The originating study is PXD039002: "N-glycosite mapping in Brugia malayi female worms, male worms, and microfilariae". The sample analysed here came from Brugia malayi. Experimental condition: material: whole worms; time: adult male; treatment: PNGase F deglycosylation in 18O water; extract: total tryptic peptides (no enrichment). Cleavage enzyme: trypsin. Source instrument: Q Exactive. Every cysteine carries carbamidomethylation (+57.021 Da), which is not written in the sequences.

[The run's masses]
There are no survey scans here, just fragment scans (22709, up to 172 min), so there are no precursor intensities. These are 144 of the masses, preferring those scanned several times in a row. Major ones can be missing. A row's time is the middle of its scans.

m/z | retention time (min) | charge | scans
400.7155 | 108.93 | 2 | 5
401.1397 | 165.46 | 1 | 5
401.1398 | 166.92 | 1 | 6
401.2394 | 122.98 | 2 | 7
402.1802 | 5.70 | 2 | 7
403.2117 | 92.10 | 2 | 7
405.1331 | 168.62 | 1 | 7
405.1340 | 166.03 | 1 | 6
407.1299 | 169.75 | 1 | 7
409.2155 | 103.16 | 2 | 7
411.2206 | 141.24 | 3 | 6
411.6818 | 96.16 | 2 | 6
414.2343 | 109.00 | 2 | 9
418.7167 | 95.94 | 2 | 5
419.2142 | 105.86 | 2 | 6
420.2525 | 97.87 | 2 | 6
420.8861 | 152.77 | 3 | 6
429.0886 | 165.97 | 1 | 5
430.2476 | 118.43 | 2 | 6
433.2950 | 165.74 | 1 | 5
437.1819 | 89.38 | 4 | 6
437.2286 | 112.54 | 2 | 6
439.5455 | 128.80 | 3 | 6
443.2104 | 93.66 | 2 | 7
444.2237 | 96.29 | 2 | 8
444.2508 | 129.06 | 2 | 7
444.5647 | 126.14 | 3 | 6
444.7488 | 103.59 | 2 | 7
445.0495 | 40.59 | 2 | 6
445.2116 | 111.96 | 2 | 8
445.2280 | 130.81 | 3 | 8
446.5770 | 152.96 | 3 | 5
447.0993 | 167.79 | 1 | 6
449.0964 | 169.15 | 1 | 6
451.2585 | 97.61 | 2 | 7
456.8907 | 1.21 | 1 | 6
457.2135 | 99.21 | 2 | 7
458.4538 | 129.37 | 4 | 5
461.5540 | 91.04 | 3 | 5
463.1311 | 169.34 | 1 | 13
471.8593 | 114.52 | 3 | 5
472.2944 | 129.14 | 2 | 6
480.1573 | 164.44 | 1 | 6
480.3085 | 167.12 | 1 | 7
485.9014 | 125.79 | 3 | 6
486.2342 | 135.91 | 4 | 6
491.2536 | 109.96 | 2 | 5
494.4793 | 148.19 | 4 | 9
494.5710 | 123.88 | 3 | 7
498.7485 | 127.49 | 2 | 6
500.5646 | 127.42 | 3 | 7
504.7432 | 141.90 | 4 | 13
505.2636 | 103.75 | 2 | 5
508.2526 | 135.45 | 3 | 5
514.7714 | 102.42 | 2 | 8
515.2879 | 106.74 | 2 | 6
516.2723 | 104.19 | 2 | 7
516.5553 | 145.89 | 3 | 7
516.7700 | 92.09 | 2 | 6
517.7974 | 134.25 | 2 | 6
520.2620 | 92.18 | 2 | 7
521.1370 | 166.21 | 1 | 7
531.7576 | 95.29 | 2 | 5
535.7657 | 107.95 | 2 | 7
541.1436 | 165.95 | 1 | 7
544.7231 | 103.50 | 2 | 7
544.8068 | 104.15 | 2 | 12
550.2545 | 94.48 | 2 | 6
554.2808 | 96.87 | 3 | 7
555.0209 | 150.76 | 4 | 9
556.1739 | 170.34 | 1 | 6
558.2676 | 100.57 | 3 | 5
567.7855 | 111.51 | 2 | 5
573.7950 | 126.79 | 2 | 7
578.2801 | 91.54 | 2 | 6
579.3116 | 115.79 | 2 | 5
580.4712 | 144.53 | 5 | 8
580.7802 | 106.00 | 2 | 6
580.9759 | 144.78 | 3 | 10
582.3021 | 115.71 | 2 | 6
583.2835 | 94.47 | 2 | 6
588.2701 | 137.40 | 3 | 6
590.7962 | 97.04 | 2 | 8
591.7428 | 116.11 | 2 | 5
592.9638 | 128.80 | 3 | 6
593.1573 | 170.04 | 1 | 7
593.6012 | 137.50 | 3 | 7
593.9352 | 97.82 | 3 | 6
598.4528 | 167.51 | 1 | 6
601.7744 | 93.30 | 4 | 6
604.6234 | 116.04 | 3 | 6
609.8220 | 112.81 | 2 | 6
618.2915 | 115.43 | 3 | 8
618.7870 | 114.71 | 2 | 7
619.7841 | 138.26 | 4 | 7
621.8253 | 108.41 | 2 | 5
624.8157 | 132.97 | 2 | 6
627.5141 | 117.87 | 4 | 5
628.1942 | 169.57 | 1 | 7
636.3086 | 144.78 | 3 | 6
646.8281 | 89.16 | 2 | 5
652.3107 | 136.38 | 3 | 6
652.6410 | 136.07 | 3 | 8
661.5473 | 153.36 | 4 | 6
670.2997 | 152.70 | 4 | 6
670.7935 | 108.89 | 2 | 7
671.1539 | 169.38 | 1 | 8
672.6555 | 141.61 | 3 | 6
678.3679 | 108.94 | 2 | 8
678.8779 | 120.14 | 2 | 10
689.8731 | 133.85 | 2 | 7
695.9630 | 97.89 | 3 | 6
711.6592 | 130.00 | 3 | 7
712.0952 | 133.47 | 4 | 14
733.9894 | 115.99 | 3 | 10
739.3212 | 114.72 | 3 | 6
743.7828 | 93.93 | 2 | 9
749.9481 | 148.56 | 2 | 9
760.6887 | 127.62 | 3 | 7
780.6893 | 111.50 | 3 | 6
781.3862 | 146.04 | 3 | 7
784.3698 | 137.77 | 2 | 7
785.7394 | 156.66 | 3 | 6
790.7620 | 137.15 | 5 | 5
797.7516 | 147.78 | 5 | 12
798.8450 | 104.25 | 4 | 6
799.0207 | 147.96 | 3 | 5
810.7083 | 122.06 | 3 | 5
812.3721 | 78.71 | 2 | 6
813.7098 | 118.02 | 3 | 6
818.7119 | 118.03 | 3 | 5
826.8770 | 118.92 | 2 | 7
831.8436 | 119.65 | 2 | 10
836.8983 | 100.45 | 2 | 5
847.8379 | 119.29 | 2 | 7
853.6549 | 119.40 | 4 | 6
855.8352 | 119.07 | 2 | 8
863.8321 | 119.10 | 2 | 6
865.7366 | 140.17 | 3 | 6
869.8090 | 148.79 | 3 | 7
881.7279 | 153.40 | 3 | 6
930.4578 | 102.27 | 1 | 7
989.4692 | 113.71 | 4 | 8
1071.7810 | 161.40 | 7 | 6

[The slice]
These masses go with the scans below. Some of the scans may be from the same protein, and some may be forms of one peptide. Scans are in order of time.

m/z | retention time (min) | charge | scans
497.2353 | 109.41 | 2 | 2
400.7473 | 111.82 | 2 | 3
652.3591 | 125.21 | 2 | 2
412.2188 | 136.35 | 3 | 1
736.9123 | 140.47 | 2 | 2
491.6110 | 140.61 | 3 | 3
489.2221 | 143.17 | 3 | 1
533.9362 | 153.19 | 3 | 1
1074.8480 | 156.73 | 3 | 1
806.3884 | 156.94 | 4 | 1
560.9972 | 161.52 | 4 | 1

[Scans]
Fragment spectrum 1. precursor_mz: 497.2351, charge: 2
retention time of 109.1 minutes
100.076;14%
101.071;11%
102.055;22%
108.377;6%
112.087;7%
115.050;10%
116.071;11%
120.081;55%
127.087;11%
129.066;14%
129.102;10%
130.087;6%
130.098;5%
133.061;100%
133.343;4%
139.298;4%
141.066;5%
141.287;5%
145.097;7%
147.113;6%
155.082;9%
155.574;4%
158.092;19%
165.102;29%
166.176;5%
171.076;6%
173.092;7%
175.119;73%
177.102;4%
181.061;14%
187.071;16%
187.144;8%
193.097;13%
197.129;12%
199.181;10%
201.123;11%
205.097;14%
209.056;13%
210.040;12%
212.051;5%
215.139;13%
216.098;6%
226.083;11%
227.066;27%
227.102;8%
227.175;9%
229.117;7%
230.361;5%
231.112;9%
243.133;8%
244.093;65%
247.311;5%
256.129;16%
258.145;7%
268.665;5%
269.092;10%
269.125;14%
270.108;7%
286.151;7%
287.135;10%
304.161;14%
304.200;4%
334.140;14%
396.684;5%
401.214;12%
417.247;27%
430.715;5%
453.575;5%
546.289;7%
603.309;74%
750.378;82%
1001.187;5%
Best candidate: DQFGEIER, 99%
Peak assignments:
101.07 → imm Q
102.06 → imm E
112.09 → imm R-NH3
120.08 → imm F
158.09 → y1-NH3
175.12 → y1
177.10 → internal FG-CO
187.07 → internal GE
205.10 → internal FG
215.14 → internal EI-CO
216.10 → a2
226.08 → b2-H2O
227.07 → b2-NH3
243.13 → internal EI
244.09 → b2
286.15 → y2-H2O
287.14 → y2-NH3
304.16 → y2
334.14 → internal FGE
417.25 → y3
430.72 → y7-H2O++
546.29 → y4
603.31 → y5
750.38 → y6

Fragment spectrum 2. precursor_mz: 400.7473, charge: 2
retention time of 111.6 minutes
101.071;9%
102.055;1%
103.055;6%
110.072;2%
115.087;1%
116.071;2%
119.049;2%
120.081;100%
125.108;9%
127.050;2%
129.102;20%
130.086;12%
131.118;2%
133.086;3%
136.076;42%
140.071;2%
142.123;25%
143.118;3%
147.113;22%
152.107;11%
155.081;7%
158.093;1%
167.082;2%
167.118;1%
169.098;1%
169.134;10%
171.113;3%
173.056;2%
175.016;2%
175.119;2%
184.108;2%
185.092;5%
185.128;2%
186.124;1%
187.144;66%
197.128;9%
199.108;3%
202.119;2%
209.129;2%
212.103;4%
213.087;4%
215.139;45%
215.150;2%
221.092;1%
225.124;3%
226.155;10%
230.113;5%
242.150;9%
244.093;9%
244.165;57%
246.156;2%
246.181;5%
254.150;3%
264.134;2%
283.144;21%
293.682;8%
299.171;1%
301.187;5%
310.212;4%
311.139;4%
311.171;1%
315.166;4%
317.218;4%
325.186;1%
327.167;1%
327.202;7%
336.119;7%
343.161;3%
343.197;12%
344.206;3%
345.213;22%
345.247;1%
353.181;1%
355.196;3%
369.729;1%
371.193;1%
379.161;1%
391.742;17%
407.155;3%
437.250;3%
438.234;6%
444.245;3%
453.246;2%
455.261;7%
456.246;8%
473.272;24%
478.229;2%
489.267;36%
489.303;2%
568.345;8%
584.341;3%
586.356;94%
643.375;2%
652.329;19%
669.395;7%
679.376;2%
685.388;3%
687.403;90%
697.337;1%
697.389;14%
Best candidate: LTIQTPK, 99%
Peak assignments:
101.07 → imm Q
129.10 → y1-H2O
130.09 → y1-NH3
147.11 → y1
171.11 → internal TP-CO
187.14 → a2
197.13 → b2-H2O
199.11 → internal TP
202.12 → internal QT-CO
212.10 → internal QT-H2O
215.14 → b2
226.16 → y2-H2O
230.11 → internal QT
242.15 → internal IQ
244.17 → y2
293.68 → y5++
310.21 → b3-H2O
325.19 → internal TIQ-H2O
327.17 → internal QTP
327.20 → y3-H2O
343.20 → internal TIQ
344.21 → y6++
345.21 → y3
391.74 → precursor-H2O++
444.25 → internal TIQT
455.26 → y4-H2O
456.25 → y4-NH3
473.27 → y4
568.35 → y5-H2O
586.36 → y5
669.40 → y6-H2O
687.40 → y6

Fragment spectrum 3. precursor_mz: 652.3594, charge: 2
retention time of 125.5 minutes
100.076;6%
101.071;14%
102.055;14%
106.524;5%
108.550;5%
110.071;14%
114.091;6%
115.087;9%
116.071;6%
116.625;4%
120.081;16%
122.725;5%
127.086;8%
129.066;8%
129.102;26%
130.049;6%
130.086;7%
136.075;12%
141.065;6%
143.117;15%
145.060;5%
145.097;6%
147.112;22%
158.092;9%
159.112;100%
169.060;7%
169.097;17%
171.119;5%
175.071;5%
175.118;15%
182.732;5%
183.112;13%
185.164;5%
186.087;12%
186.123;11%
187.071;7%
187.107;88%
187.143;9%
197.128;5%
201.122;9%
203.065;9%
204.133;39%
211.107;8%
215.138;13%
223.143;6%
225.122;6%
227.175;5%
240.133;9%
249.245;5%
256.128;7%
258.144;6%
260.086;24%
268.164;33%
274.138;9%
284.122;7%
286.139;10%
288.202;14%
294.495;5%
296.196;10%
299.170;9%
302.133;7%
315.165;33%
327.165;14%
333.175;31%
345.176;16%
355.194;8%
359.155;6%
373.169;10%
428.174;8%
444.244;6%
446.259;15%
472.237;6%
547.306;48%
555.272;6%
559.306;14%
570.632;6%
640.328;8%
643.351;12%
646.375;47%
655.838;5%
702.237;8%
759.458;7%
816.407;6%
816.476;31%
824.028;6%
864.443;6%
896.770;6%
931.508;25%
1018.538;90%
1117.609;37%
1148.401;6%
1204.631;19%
Best candidate: VSVSDGIVTIEGK, 99%
Peak assignments:
102.06 → imm E
129.10 → y1-H2O
130.09 → y1-NH3
147.11 → y1
159.11 → a2
169.06 → internal EG-H2O
169.10 → b2-H2O
175.07 → internal SD-CO
183.11 → internal VT-H2O
186.12 → y2-H2O
187.07 → internal EG
187.11 → b2
187.14 → internal TI-CO
197.13 → internal TI-H2O
201.12 → internal VT
203.07 → internal SD
204.13 → y2
215.14 → internal TI
256.13 → internal SVS-H2O
260.09 → internal SDG
268.16 → b3-H2O
274.14 → internal SVS
284.12 → internal VSD-H2O
286.14 → internal DGI
302.13 → internal VSD
315.17 → y3-H2O
333.18 → y3
355.19 → b4-H2O
359.16 → internal VSDG
373.17 → internal SDGI
446.26 → y4
547.31 → y5
559.31 → y11++
640.33 → b7-H2O
643.35 → precursor-H2O++
646.38 → y6
759.46 → y7
816.48 → y8
931.51 → y9
1018.54 → y10
1117.61 → y11
1204.63 → y12

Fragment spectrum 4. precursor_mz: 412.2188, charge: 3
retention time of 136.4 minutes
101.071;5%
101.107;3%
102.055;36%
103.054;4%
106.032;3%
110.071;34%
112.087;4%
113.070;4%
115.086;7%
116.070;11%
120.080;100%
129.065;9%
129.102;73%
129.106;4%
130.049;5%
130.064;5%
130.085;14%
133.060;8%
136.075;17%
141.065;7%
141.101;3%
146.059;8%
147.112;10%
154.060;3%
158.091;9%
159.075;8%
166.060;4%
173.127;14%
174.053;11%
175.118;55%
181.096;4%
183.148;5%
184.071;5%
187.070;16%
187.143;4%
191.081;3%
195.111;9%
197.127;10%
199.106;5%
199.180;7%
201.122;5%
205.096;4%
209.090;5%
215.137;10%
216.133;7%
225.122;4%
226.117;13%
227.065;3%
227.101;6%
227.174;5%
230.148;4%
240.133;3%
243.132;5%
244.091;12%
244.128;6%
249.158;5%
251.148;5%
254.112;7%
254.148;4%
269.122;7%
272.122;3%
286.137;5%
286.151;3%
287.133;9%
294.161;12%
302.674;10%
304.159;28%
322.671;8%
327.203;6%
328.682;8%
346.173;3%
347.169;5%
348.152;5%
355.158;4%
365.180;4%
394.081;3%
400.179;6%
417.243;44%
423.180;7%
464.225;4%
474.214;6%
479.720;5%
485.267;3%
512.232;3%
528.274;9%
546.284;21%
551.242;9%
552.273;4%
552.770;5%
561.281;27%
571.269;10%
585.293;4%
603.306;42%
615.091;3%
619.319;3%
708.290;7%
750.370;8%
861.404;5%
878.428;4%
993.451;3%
Compared with scan 1, the neutral mass is about 241.18 Da heavier. The peaks in common include that scan's y1, y2, y3, y4, y5 and y6. Shifted by that mass: scan 1's b2 to 485.27 (b4 here).
Best candidate: IKDQFGEIER, 99%
Peak assignments:
101.07 → imm Q
101.11 → imm K
102.06 → imm E
112.09 → imm R-NH3
120.08 → imm F
158.09 → y1-NH3
175.12 → y1
286.15 → y2-H2O
287.13 → y2-NH3
304.16 → y2
417.24 → y3
485.27 → b4
528.27 → y4-H2O
546.28 → y4
552.27 → y9-H2O++
552.77 → y9-NH3++
561.28 → y9++
585.29 → y5-H2O
603.31 → y5
750.37 → y6
861.40 → y7-NH3
878.43 → y7
993.45 → y8

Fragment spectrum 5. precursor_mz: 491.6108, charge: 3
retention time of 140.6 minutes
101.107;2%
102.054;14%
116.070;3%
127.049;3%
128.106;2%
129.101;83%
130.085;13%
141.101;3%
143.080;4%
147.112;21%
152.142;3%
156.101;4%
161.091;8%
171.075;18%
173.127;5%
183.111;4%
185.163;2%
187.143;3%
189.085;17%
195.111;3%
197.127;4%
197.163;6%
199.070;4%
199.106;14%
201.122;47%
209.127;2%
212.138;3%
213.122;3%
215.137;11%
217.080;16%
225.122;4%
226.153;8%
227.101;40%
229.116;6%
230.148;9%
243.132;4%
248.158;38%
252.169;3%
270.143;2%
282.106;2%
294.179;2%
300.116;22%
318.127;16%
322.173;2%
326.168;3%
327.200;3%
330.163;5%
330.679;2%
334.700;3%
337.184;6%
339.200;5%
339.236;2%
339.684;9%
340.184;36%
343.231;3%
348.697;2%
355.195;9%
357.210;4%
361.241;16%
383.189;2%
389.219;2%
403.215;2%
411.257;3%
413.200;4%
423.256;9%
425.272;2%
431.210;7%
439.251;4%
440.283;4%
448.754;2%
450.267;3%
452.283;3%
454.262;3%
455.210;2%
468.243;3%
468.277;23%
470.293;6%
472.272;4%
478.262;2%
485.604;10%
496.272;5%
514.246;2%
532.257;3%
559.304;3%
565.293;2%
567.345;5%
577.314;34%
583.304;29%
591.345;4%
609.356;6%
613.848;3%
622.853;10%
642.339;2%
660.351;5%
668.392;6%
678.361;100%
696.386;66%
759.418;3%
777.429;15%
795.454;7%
Best candidate: DIKPELVTSELTK, 99%
Peak assignments:
101.11 → imm K
102.05 → imm E
116.07 → y2-NH3++
129.10 → y1-H2O
130.09 → y1-NH3
147.11 → y1
161.09 → internal TS-CO
171.08 → internal TS-H2O
187.14 → internal LT-CO
189.09 → internal TS
197.13 → internal LT-H2O
199.07 → internal SE-H2O
199.11 → internal PE-CO
201.12 → a2
215.14 → internal LT
217.08 → internal SE
225.12 → internal EL-H2O
226.15 → internal KP
227.10 → internal PE
229.12 → b2
230.15 → y2-H2O
243.13 → internal EL
248.16 → y2
300.12 → internal TSE-H2O
318.13 → internal TSE
330.16 → internal SEL
330.68 → y6-H2O++
337.18 → internal KPE-H2O
339.20 → b3-H2O
339.24 → internal IKP
339.68 → y6++
340.18 → b3-NH3
343.23 → y3-H2O
348.70 → b6++
355.20 → internal KPE
357.21 → b3
361.24 → y3
389.22 → y7++
431.21 → internal TSEL
439.25 → internal PELV
448.75 → b8++
454.26 → b4
468.28 → internal IKPE
472.27 → y4-H2O
485.60 → precursor-H2O+++
559.30 → y5-H2O
565.29 → b5-H2O
577.31 → y5
583.30 → b5
613.85 → y11-H2O++
622.85 → y11++
660.35 → y6-H2O
668.39 → a6
678.36 → y6
696.39 → b6
759.42 → y7-H2O
777.43 → y7
795.45 → b7

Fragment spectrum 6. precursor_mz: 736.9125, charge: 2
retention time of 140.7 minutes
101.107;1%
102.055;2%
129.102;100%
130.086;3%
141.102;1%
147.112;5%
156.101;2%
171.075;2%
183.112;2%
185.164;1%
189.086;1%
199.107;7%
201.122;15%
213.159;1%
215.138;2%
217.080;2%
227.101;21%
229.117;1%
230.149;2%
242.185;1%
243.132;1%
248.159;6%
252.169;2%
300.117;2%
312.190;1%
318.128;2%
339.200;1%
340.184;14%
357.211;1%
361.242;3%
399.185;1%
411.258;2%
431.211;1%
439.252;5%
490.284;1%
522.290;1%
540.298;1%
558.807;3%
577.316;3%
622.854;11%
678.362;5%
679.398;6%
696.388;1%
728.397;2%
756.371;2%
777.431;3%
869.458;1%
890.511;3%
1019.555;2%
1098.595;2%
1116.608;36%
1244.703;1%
The same neutral mass as scan 5, at another charge and at about the same time. The peaks in common include that scan's b6, y1, y2, y3, y5, y6, y7 and y11++.
Best candidate: DIKPELVTSELTK, 99%
Peak assignments:
101.11 → imm K
102.06 → imm E
129.10 → y1-H2O
130.09 → y1-NH3
147.11 → y1
171.08 → internal TS-H2O
185.16 → internal LV-CO
189.09 → internal TS
199.11 → internal PE-CO
201.12 → a2
213.16 → internal LV
215.14 → internal LT
217.08 → internal SE
227.10 → internal PE
229.12 → b2
230.15 → y2-H2O
242.19 → internal IK
243.13 → internal EL
248.16 → y2
300.12 → internal TSE-H2O
318.13 → internal TSE
339.20 → b3-H2O
340.18 → b3-NH3
357.21 → b3
361.24 → y3
431.21 → internal TSEL
439.25 → internal PELV
490.28 → y4
540.30 → internal PELVT
558.81 → y10++
577.32 → y5
622.85 → y11++
678.36 → y6
679.40 → y12++
696.39 → b6
728.40 → precursor-NH3++
777.43 → y7
890.51 → y8
1019.56 → y9
1098.60 → y10-H2O
1116.61 → y10
1244.70 → y11

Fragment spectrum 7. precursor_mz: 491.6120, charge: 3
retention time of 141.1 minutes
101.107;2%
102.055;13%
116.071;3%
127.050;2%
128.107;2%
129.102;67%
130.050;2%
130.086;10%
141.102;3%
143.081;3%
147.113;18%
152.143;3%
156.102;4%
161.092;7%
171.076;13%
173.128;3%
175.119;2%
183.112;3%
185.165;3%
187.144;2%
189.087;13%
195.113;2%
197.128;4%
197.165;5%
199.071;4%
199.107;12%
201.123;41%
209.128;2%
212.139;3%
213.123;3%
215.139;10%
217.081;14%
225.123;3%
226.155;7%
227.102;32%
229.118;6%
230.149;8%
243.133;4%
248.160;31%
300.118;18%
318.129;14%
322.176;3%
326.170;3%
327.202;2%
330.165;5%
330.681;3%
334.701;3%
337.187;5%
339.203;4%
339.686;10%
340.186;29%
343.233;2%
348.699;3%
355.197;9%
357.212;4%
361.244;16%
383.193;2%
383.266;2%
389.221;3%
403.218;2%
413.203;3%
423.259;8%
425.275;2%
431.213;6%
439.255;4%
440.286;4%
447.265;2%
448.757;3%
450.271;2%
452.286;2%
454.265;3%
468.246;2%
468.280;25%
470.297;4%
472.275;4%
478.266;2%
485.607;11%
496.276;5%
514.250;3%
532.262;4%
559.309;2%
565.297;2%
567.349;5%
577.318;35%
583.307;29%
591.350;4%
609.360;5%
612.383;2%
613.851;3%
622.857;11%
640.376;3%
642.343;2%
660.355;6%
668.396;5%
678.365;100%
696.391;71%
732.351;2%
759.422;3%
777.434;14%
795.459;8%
Same precursor as scan 5. Recurring here: that scan's y2, y3, y5, y6, y6++, y7, y7++ and y11++.
Best candidate: DIKPELVTSELTK, 99%
Peak assignments:
101.11 → imm K
102.06 → imm E
116.07 → y2-NH3++
129.10 → y1-H2O
130.09 → y1-NH3
147.11 → y1
161.09 → internal TS-CO
171.08 → internal TS-H2O
187.14 → internal LT-CO
189.09 → internal TS
197.13 → internal LT-H2O
199.07 → internal SE-H2O
199.11 → internal PE-CO
201.12 → a2
215.14 → internal LT
217.08 → internal SE
225.12 → internal EL-H2O
226.16 → internal KP
227.10 → internal PE
229.12 → b2
230.15 → y2-H2O
243.13 → internal EL
248.16 → y2
300.12 → internal TSE-H2O
318.13 → internal TSE
330.17 → internal SEL
330.68 → y6-H2O++
337.19 → internal KPE-H2O
339.20 → b3-H2O
339.69 → y6++
340.19 → b3-NH3
343.23 → y3-H2O
348.70 → b6++
355.20 → internal KPE
357.21 → b3
361.24 → y3
389.22 → y7++
431.21 → internal TSEL
439.26 → internal PELV
448.76 → b8++
454.27 → b4
468.28 → internal IKPE
472.28 → y4-H2O
485.61 → precursor-H2O+++
559.31 → y5-H2O
565.30 → b5-H2O
577.32 → y5
583.31 → b5
613.85 → y11-H2O++
622.86 → y11++
660.36 → y6-H2O
668.40 → a6
678.37 → y6
696.39 → b6
759.42 → y7-H2O
777.43 → y7
795.46 → b7

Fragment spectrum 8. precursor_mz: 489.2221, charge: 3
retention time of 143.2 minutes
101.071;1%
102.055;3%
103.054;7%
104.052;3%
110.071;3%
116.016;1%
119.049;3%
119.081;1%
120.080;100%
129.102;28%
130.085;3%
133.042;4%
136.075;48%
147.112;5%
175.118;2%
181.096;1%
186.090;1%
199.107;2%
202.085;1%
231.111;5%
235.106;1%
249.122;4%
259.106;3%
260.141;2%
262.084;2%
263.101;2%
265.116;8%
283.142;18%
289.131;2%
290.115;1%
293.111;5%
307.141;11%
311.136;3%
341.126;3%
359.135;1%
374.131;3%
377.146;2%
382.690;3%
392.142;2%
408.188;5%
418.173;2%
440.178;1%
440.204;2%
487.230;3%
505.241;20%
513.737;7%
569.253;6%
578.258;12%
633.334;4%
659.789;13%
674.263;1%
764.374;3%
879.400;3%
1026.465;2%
Best candidate: FYEFDMKPTCK, 99%
Peak assignments:
102.06 → imm E
104.05 → imm M
120.08 → imm F
129.10 → y1-H2O
130.09 → y1-NH3
133.04 → imm C(cam)
136.08 → imm Y
147.11 → y1
181.10 → internal PT-H2O
199.11 → internal PT
235.11 → internal FD-CO
260.14 → internal MK
262.08 → internal TC
263.10 → internal FD
265.12 → internal YE-CO
283.14 → a2
289.13 → y2-H2O
290.12 → y2-NH3
293.11 → internal YE
307.14 → y2
311.14 → b2
341.13 → internal PTC-H2O
359.14 → internal PTC
374.13 → internal EFD-H2O
382.69 → y6++
392.14 → internal EFD
408.19 → y3
440.18 → b3
440.20 → y7++
487.23 → y4-H2O
505.24 → y4
513.74 → y8++
569.25 → y9-H2O++
578.26 → y9++
633.33 → y5
659.79 → y10++
764.37 → y6
879.40 → y7
1026.47 → y8

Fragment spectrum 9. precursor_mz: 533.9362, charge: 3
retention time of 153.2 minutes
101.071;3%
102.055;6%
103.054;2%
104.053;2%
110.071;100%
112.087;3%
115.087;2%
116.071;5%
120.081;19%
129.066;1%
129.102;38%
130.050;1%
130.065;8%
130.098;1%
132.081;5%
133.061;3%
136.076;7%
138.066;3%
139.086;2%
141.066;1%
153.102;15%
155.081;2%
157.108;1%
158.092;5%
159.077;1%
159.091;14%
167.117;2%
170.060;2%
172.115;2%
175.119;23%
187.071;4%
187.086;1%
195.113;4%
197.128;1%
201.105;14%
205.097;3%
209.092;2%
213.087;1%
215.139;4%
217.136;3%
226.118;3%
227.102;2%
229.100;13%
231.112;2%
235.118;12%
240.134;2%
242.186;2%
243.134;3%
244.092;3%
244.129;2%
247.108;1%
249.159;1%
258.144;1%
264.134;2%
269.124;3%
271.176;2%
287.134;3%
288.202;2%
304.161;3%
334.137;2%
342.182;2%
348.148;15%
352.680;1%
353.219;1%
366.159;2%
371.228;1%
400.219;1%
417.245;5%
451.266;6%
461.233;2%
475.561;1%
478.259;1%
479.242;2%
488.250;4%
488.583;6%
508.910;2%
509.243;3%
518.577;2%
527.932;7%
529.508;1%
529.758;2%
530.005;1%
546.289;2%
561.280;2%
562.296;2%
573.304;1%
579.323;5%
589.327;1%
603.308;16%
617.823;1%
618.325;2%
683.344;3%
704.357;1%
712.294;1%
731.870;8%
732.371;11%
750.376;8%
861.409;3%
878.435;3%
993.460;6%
Relative to scan 4, this peptide measures about 365.15 Da heavier. The peaks in common include that scan's y2, y3, y4, y5, y6, y7, y8 and y9++.
Best candidate: HPMIKDQFGEIER, 99%
Peak assignments:
101.07 → imm Q
102.06 → imm E
104.05 → imm M
110.07 → imm H
112.09 → imm R-NH3
120.08 → imm F
157.11 → y1-H2O
158.09 → y1-NH3
159.08 → internal GE-CO
175.12 → y1
187.07 → internal GE
201.11 → internal PM-CO
205.10 → internal FG
215.14 → internal EI-CO
229.10 → internal PM
235.12 → b2
242.19 → internal IK
243.13 → internal EI
244.09 → internal DQ
244.13 → internal KD
287.13 → y2-NH3
304.16 → y2
334.14 → internal FGE
342.18 → internal PMI
348.15 → b3-H2O
352.68 → b6-H2O++
366.16 → b3
400.22 → y3-NH3
417.25 → y3
461.23 → b4-H2O
479.24 → b4
488.25 → y12+++
488.58 → y12+++ M+1
527.93 → precursor-H2O+++
546.29 → y4
561.28 → y9++
589.33 → b5-H2O
603.31 → y5
617.82 → y10++
683.34 → y11++
704.36 → b6-H2O
731.87 → y12++
732.37 → y6-H2O
750.38 → y6
861.41 → y7-NH3
878.44 → y7
993.46 → y8

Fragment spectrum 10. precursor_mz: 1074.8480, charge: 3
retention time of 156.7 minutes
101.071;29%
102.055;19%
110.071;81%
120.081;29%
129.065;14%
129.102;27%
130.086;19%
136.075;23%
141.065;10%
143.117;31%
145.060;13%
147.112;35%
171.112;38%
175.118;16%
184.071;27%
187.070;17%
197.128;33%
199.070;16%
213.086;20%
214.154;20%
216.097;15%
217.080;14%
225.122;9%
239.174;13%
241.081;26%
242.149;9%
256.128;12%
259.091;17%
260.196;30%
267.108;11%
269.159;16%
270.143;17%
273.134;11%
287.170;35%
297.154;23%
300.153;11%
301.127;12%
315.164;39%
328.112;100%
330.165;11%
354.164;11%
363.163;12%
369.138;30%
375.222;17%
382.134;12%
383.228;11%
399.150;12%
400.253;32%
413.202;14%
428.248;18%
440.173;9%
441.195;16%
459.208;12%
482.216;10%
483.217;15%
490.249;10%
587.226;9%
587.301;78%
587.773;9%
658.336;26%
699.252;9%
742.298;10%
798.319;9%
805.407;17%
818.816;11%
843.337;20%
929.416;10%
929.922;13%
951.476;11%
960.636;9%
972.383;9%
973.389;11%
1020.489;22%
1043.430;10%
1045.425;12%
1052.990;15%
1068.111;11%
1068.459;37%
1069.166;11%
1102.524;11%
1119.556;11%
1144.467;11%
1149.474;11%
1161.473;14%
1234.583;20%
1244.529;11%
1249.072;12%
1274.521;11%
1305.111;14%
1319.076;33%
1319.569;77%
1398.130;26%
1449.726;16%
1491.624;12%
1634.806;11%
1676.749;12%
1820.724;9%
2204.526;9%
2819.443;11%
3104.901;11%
Best candidate: LGSGIGEITDTDEHYSVTIDVSQFAPDDLK, 99%
Peak assignments:
101.07 → imm Q
102.06 → imm E
110.07 → imm H
120.08 → imm F
129.10 → y1-H2O
130.09 → y1-NH3
136.08 → imm Y
143.12 → a2
147.11 → y1
171.11 → b2
260.20 → y2
287.17 → a4
297.15 → b4-H2O
300.15 → internal IGE
315.16 → b4
328.11 → internal PDD
330.17 → internal ITD
363.16 → internal SQF
375.22 → y3
382.13 → internal DEH
399.15 → internal APDD
400.25 → a5
428.25 → b5
441.20 → internal PDDL
459.21 → internal EITD
490.25 → y4
587.30 → y5
658.34 → y6
805.41 → y7
929.42 → b18-H2O++
929.92 → b18-H2O++ M+1
1020.49 → y9
1069.17 → precursor-NH3+++
1119.56 → y10
1234.58 → y11
1305.11 → y23++
1398.13 → y25++
1634.81 → y15

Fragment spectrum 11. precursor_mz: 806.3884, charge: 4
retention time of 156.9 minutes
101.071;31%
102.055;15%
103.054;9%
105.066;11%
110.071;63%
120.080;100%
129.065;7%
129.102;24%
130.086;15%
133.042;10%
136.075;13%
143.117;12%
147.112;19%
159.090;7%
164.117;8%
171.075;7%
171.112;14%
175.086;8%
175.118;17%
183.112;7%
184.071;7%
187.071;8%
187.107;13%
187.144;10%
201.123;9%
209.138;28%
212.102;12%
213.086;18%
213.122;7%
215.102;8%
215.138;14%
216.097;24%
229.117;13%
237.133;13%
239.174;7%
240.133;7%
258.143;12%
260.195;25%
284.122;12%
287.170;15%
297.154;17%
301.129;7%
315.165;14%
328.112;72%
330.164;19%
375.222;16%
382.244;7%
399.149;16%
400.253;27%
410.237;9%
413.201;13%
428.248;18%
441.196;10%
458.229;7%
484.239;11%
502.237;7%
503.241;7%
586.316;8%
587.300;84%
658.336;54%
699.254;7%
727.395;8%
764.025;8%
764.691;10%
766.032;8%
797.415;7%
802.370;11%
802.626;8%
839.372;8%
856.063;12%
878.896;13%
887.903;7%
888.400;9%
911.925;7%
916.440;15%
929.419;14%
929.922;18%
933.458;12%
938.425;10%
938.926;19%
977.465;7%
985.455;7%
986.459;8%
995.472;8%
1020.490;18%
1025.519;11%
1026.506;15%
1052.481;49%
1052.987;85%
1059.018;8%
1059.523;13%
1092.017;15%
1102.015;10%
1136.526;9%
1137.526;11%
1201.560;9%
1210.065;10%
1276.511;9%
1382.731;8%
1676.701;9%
Same neutral mass as scan 10, in a different charge state and at about the same time. Shared peaks include scan 10's b4, b5, y1, y2, y3, y5, y6 and y9.
Best candidate: LGSGIGEITDTDEHYSVTIDVSQFAPDDLK, 99%
Peak assignments:
101.07 → imm Q
102.06 → imm E
110.07 → imm H
120.08 → imm F
129.10 → y1-H2O
130.09 → y1-NH3
136.08 → imm Y
143.12 → a2
147.11 → y1
171.11 → b2
183.11 → internal VT-H2O
187.07 → internal GE
187.11 → internal SV
187.14 → internal IT-CO
201.12 → internal VT
213.09 → internal PD
215.10 → internal DV
215.14 → internal IT
216.10 → internal SQ
229.12 → internal ID
240.13 → b3-H2O
258.14 → b3
260.20 → y2
284.12 → internal APD
287.17 → a4
297.15 → b4-H2O
301.13 → internal HY
315.17 → b4
328.11 → internal PDD
330.16 → internal ITD
375.22 → y3
399.15 → internal APDD
400.25 → a5
410.24 → b5-H2O
428.25 → b5
441.20 → internal PDDL
458.23 → y8-H2O++
502.24 → y9-NH3++
587.30 → y5
658.34 → y6
727.40 → b8
878.90 → b17-H2O++
887.90 → b17++
888.40 → b17++ M+1
916.44 → y8-NH3
929.42 → b18-H2O++
929.92 → b18-H2O++ M+1
933.46 → y8
938.43 → b18++
938.93 → b18++ M+1
1020.49 → y9
1026.51 → b11-H2O
1052.48 → b20++
1052.99 → b20++ M+1
1102.02 → b21++
1136.53 → b22-H2O++

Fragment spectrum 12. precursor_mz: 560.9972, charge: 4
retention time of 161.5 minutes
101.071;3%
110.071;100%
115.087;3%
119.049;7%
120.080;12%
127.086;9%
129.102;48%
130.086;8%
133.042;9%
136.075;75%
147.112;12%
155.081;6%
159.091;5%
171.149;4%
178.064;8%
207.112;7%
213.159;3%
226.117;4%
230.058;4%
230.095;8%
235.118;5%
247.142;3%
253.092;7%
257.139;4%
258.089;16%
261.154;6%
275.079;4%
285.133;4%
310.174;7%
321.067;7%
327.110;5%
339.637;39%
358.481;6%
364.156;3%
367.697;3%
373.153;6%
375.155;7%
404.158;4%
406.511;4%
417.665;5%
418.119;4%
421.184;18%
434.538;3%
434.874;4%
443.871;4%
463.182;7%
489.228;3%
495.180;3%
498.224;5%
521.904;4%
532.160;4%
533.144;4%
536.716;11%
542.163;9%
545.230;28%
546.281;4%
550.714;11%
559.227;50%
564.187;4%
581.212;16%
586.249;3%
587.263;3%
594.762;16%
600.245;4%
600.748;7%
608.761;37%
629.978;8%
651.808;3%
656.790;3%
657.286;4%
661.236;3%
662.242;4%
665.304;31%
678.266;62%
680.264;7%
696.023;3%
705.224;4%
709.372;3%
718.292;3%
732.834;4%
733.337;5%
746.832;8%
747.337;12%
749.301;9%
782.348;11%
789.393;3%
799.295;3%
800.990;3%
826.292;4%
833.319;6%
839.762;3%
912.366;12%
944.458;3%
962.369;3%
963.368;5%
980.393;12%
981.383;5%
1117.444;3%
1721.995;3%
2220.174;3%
Best candidate: KYCEHDFHVLYAPCCNK, 99%
Peak assignments:
110.07 → imm H
120.08 → imm F
129.10 → y1-H2O
130.09 → y1-NH3
133.04 → imm C(cam)
136.08 → imm Y
147.11 → y1
213.16 → internal VL
230.10 → internal PC-CO
253.09 → internal HD
257.14 → internal FH-CO
258.09 → internal PC
261.15 → y2
275.08 → internal CN
285.13 → internal FH
321.07 → internal CC
339.64 → y5++
373.15 → b8+++
375.16 → y6++
404.16 → y3-NH3
418.12 → internal PCC
421.18 → y3
443.87 → b10+++
498.22 → b11+++
521.90 → b12+++
532.16 → internal PCCN
542.16 → internal CEHD
550.71 → b8-NH3++
559.23 → b8++
564.19 → y4-NH3
581.21 → y4
600.25 → b9-NH3++
608.76 → b9++
656.79 → b10-NH3++
657.29 → b10-NH3++ M+1
661.24 → y5-NH3
665.30 → b10++
678.27 → y5
718.29 → b5
746.83 → b11++
747.34 → b11++ M+1
749.30 → y6
782.35 → b12++
833.32 → b6
912.37 → y7
962.37 → b7-H2O
963.37 → b7-NH3
980.39 → b7
1117.44 → b8

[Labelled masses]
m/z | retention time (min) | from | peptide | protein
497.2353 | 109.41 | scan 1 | DQFGEIER | Bma-hsp-17
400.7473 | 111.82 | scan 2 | LTIQTPK | Bma-hsp-17
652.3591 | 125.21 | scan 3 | VSVSDGIVTIEGK | Bma-hsp-17
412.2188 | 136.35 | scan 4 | IKDQFGEIER | Bma-hsp-17
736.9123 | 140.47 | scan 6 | DIKPELVTSELTK | Bma-hsp-17
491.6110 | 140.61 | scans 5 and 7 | DIKPELVTSELTK | Bma-hsp-17
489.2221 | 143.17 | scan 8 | FYEFDMKPTCK | Bma-unc-97
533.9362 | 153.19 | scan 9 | HPMIKDQFGEIER | Bma-hsp-17
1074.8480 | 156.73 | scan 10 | LGSGIGEITDTDEHYSVTIDVSQFAPDDLK | Bma-hsp-17
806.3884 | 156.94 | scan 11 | LGSGIGEITDTDEHYSVTIDVSQFAPDDLK | Bma-hsp-17
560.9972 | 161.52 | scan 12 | KYCEHDFHVLYAPCCNK | Bma-unc-97

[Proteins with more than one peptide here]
- Scans 1, 2, 3, 4, 5, 6, 7, 9, 10 and 11: 7 peptides of SHSP domain-containing protein (Bma-hsp-17, A0A4E9FM50). These scans cover residues 57-112, 123-135 and 139-145 of its 162 residues.
- Scans 8 and 12: 2 peptides of LIM domain-containing protein (Bma-unc-97, A0A0J9XMT5). These scans cover residues 70-86 and 305-315 of its 364 residues.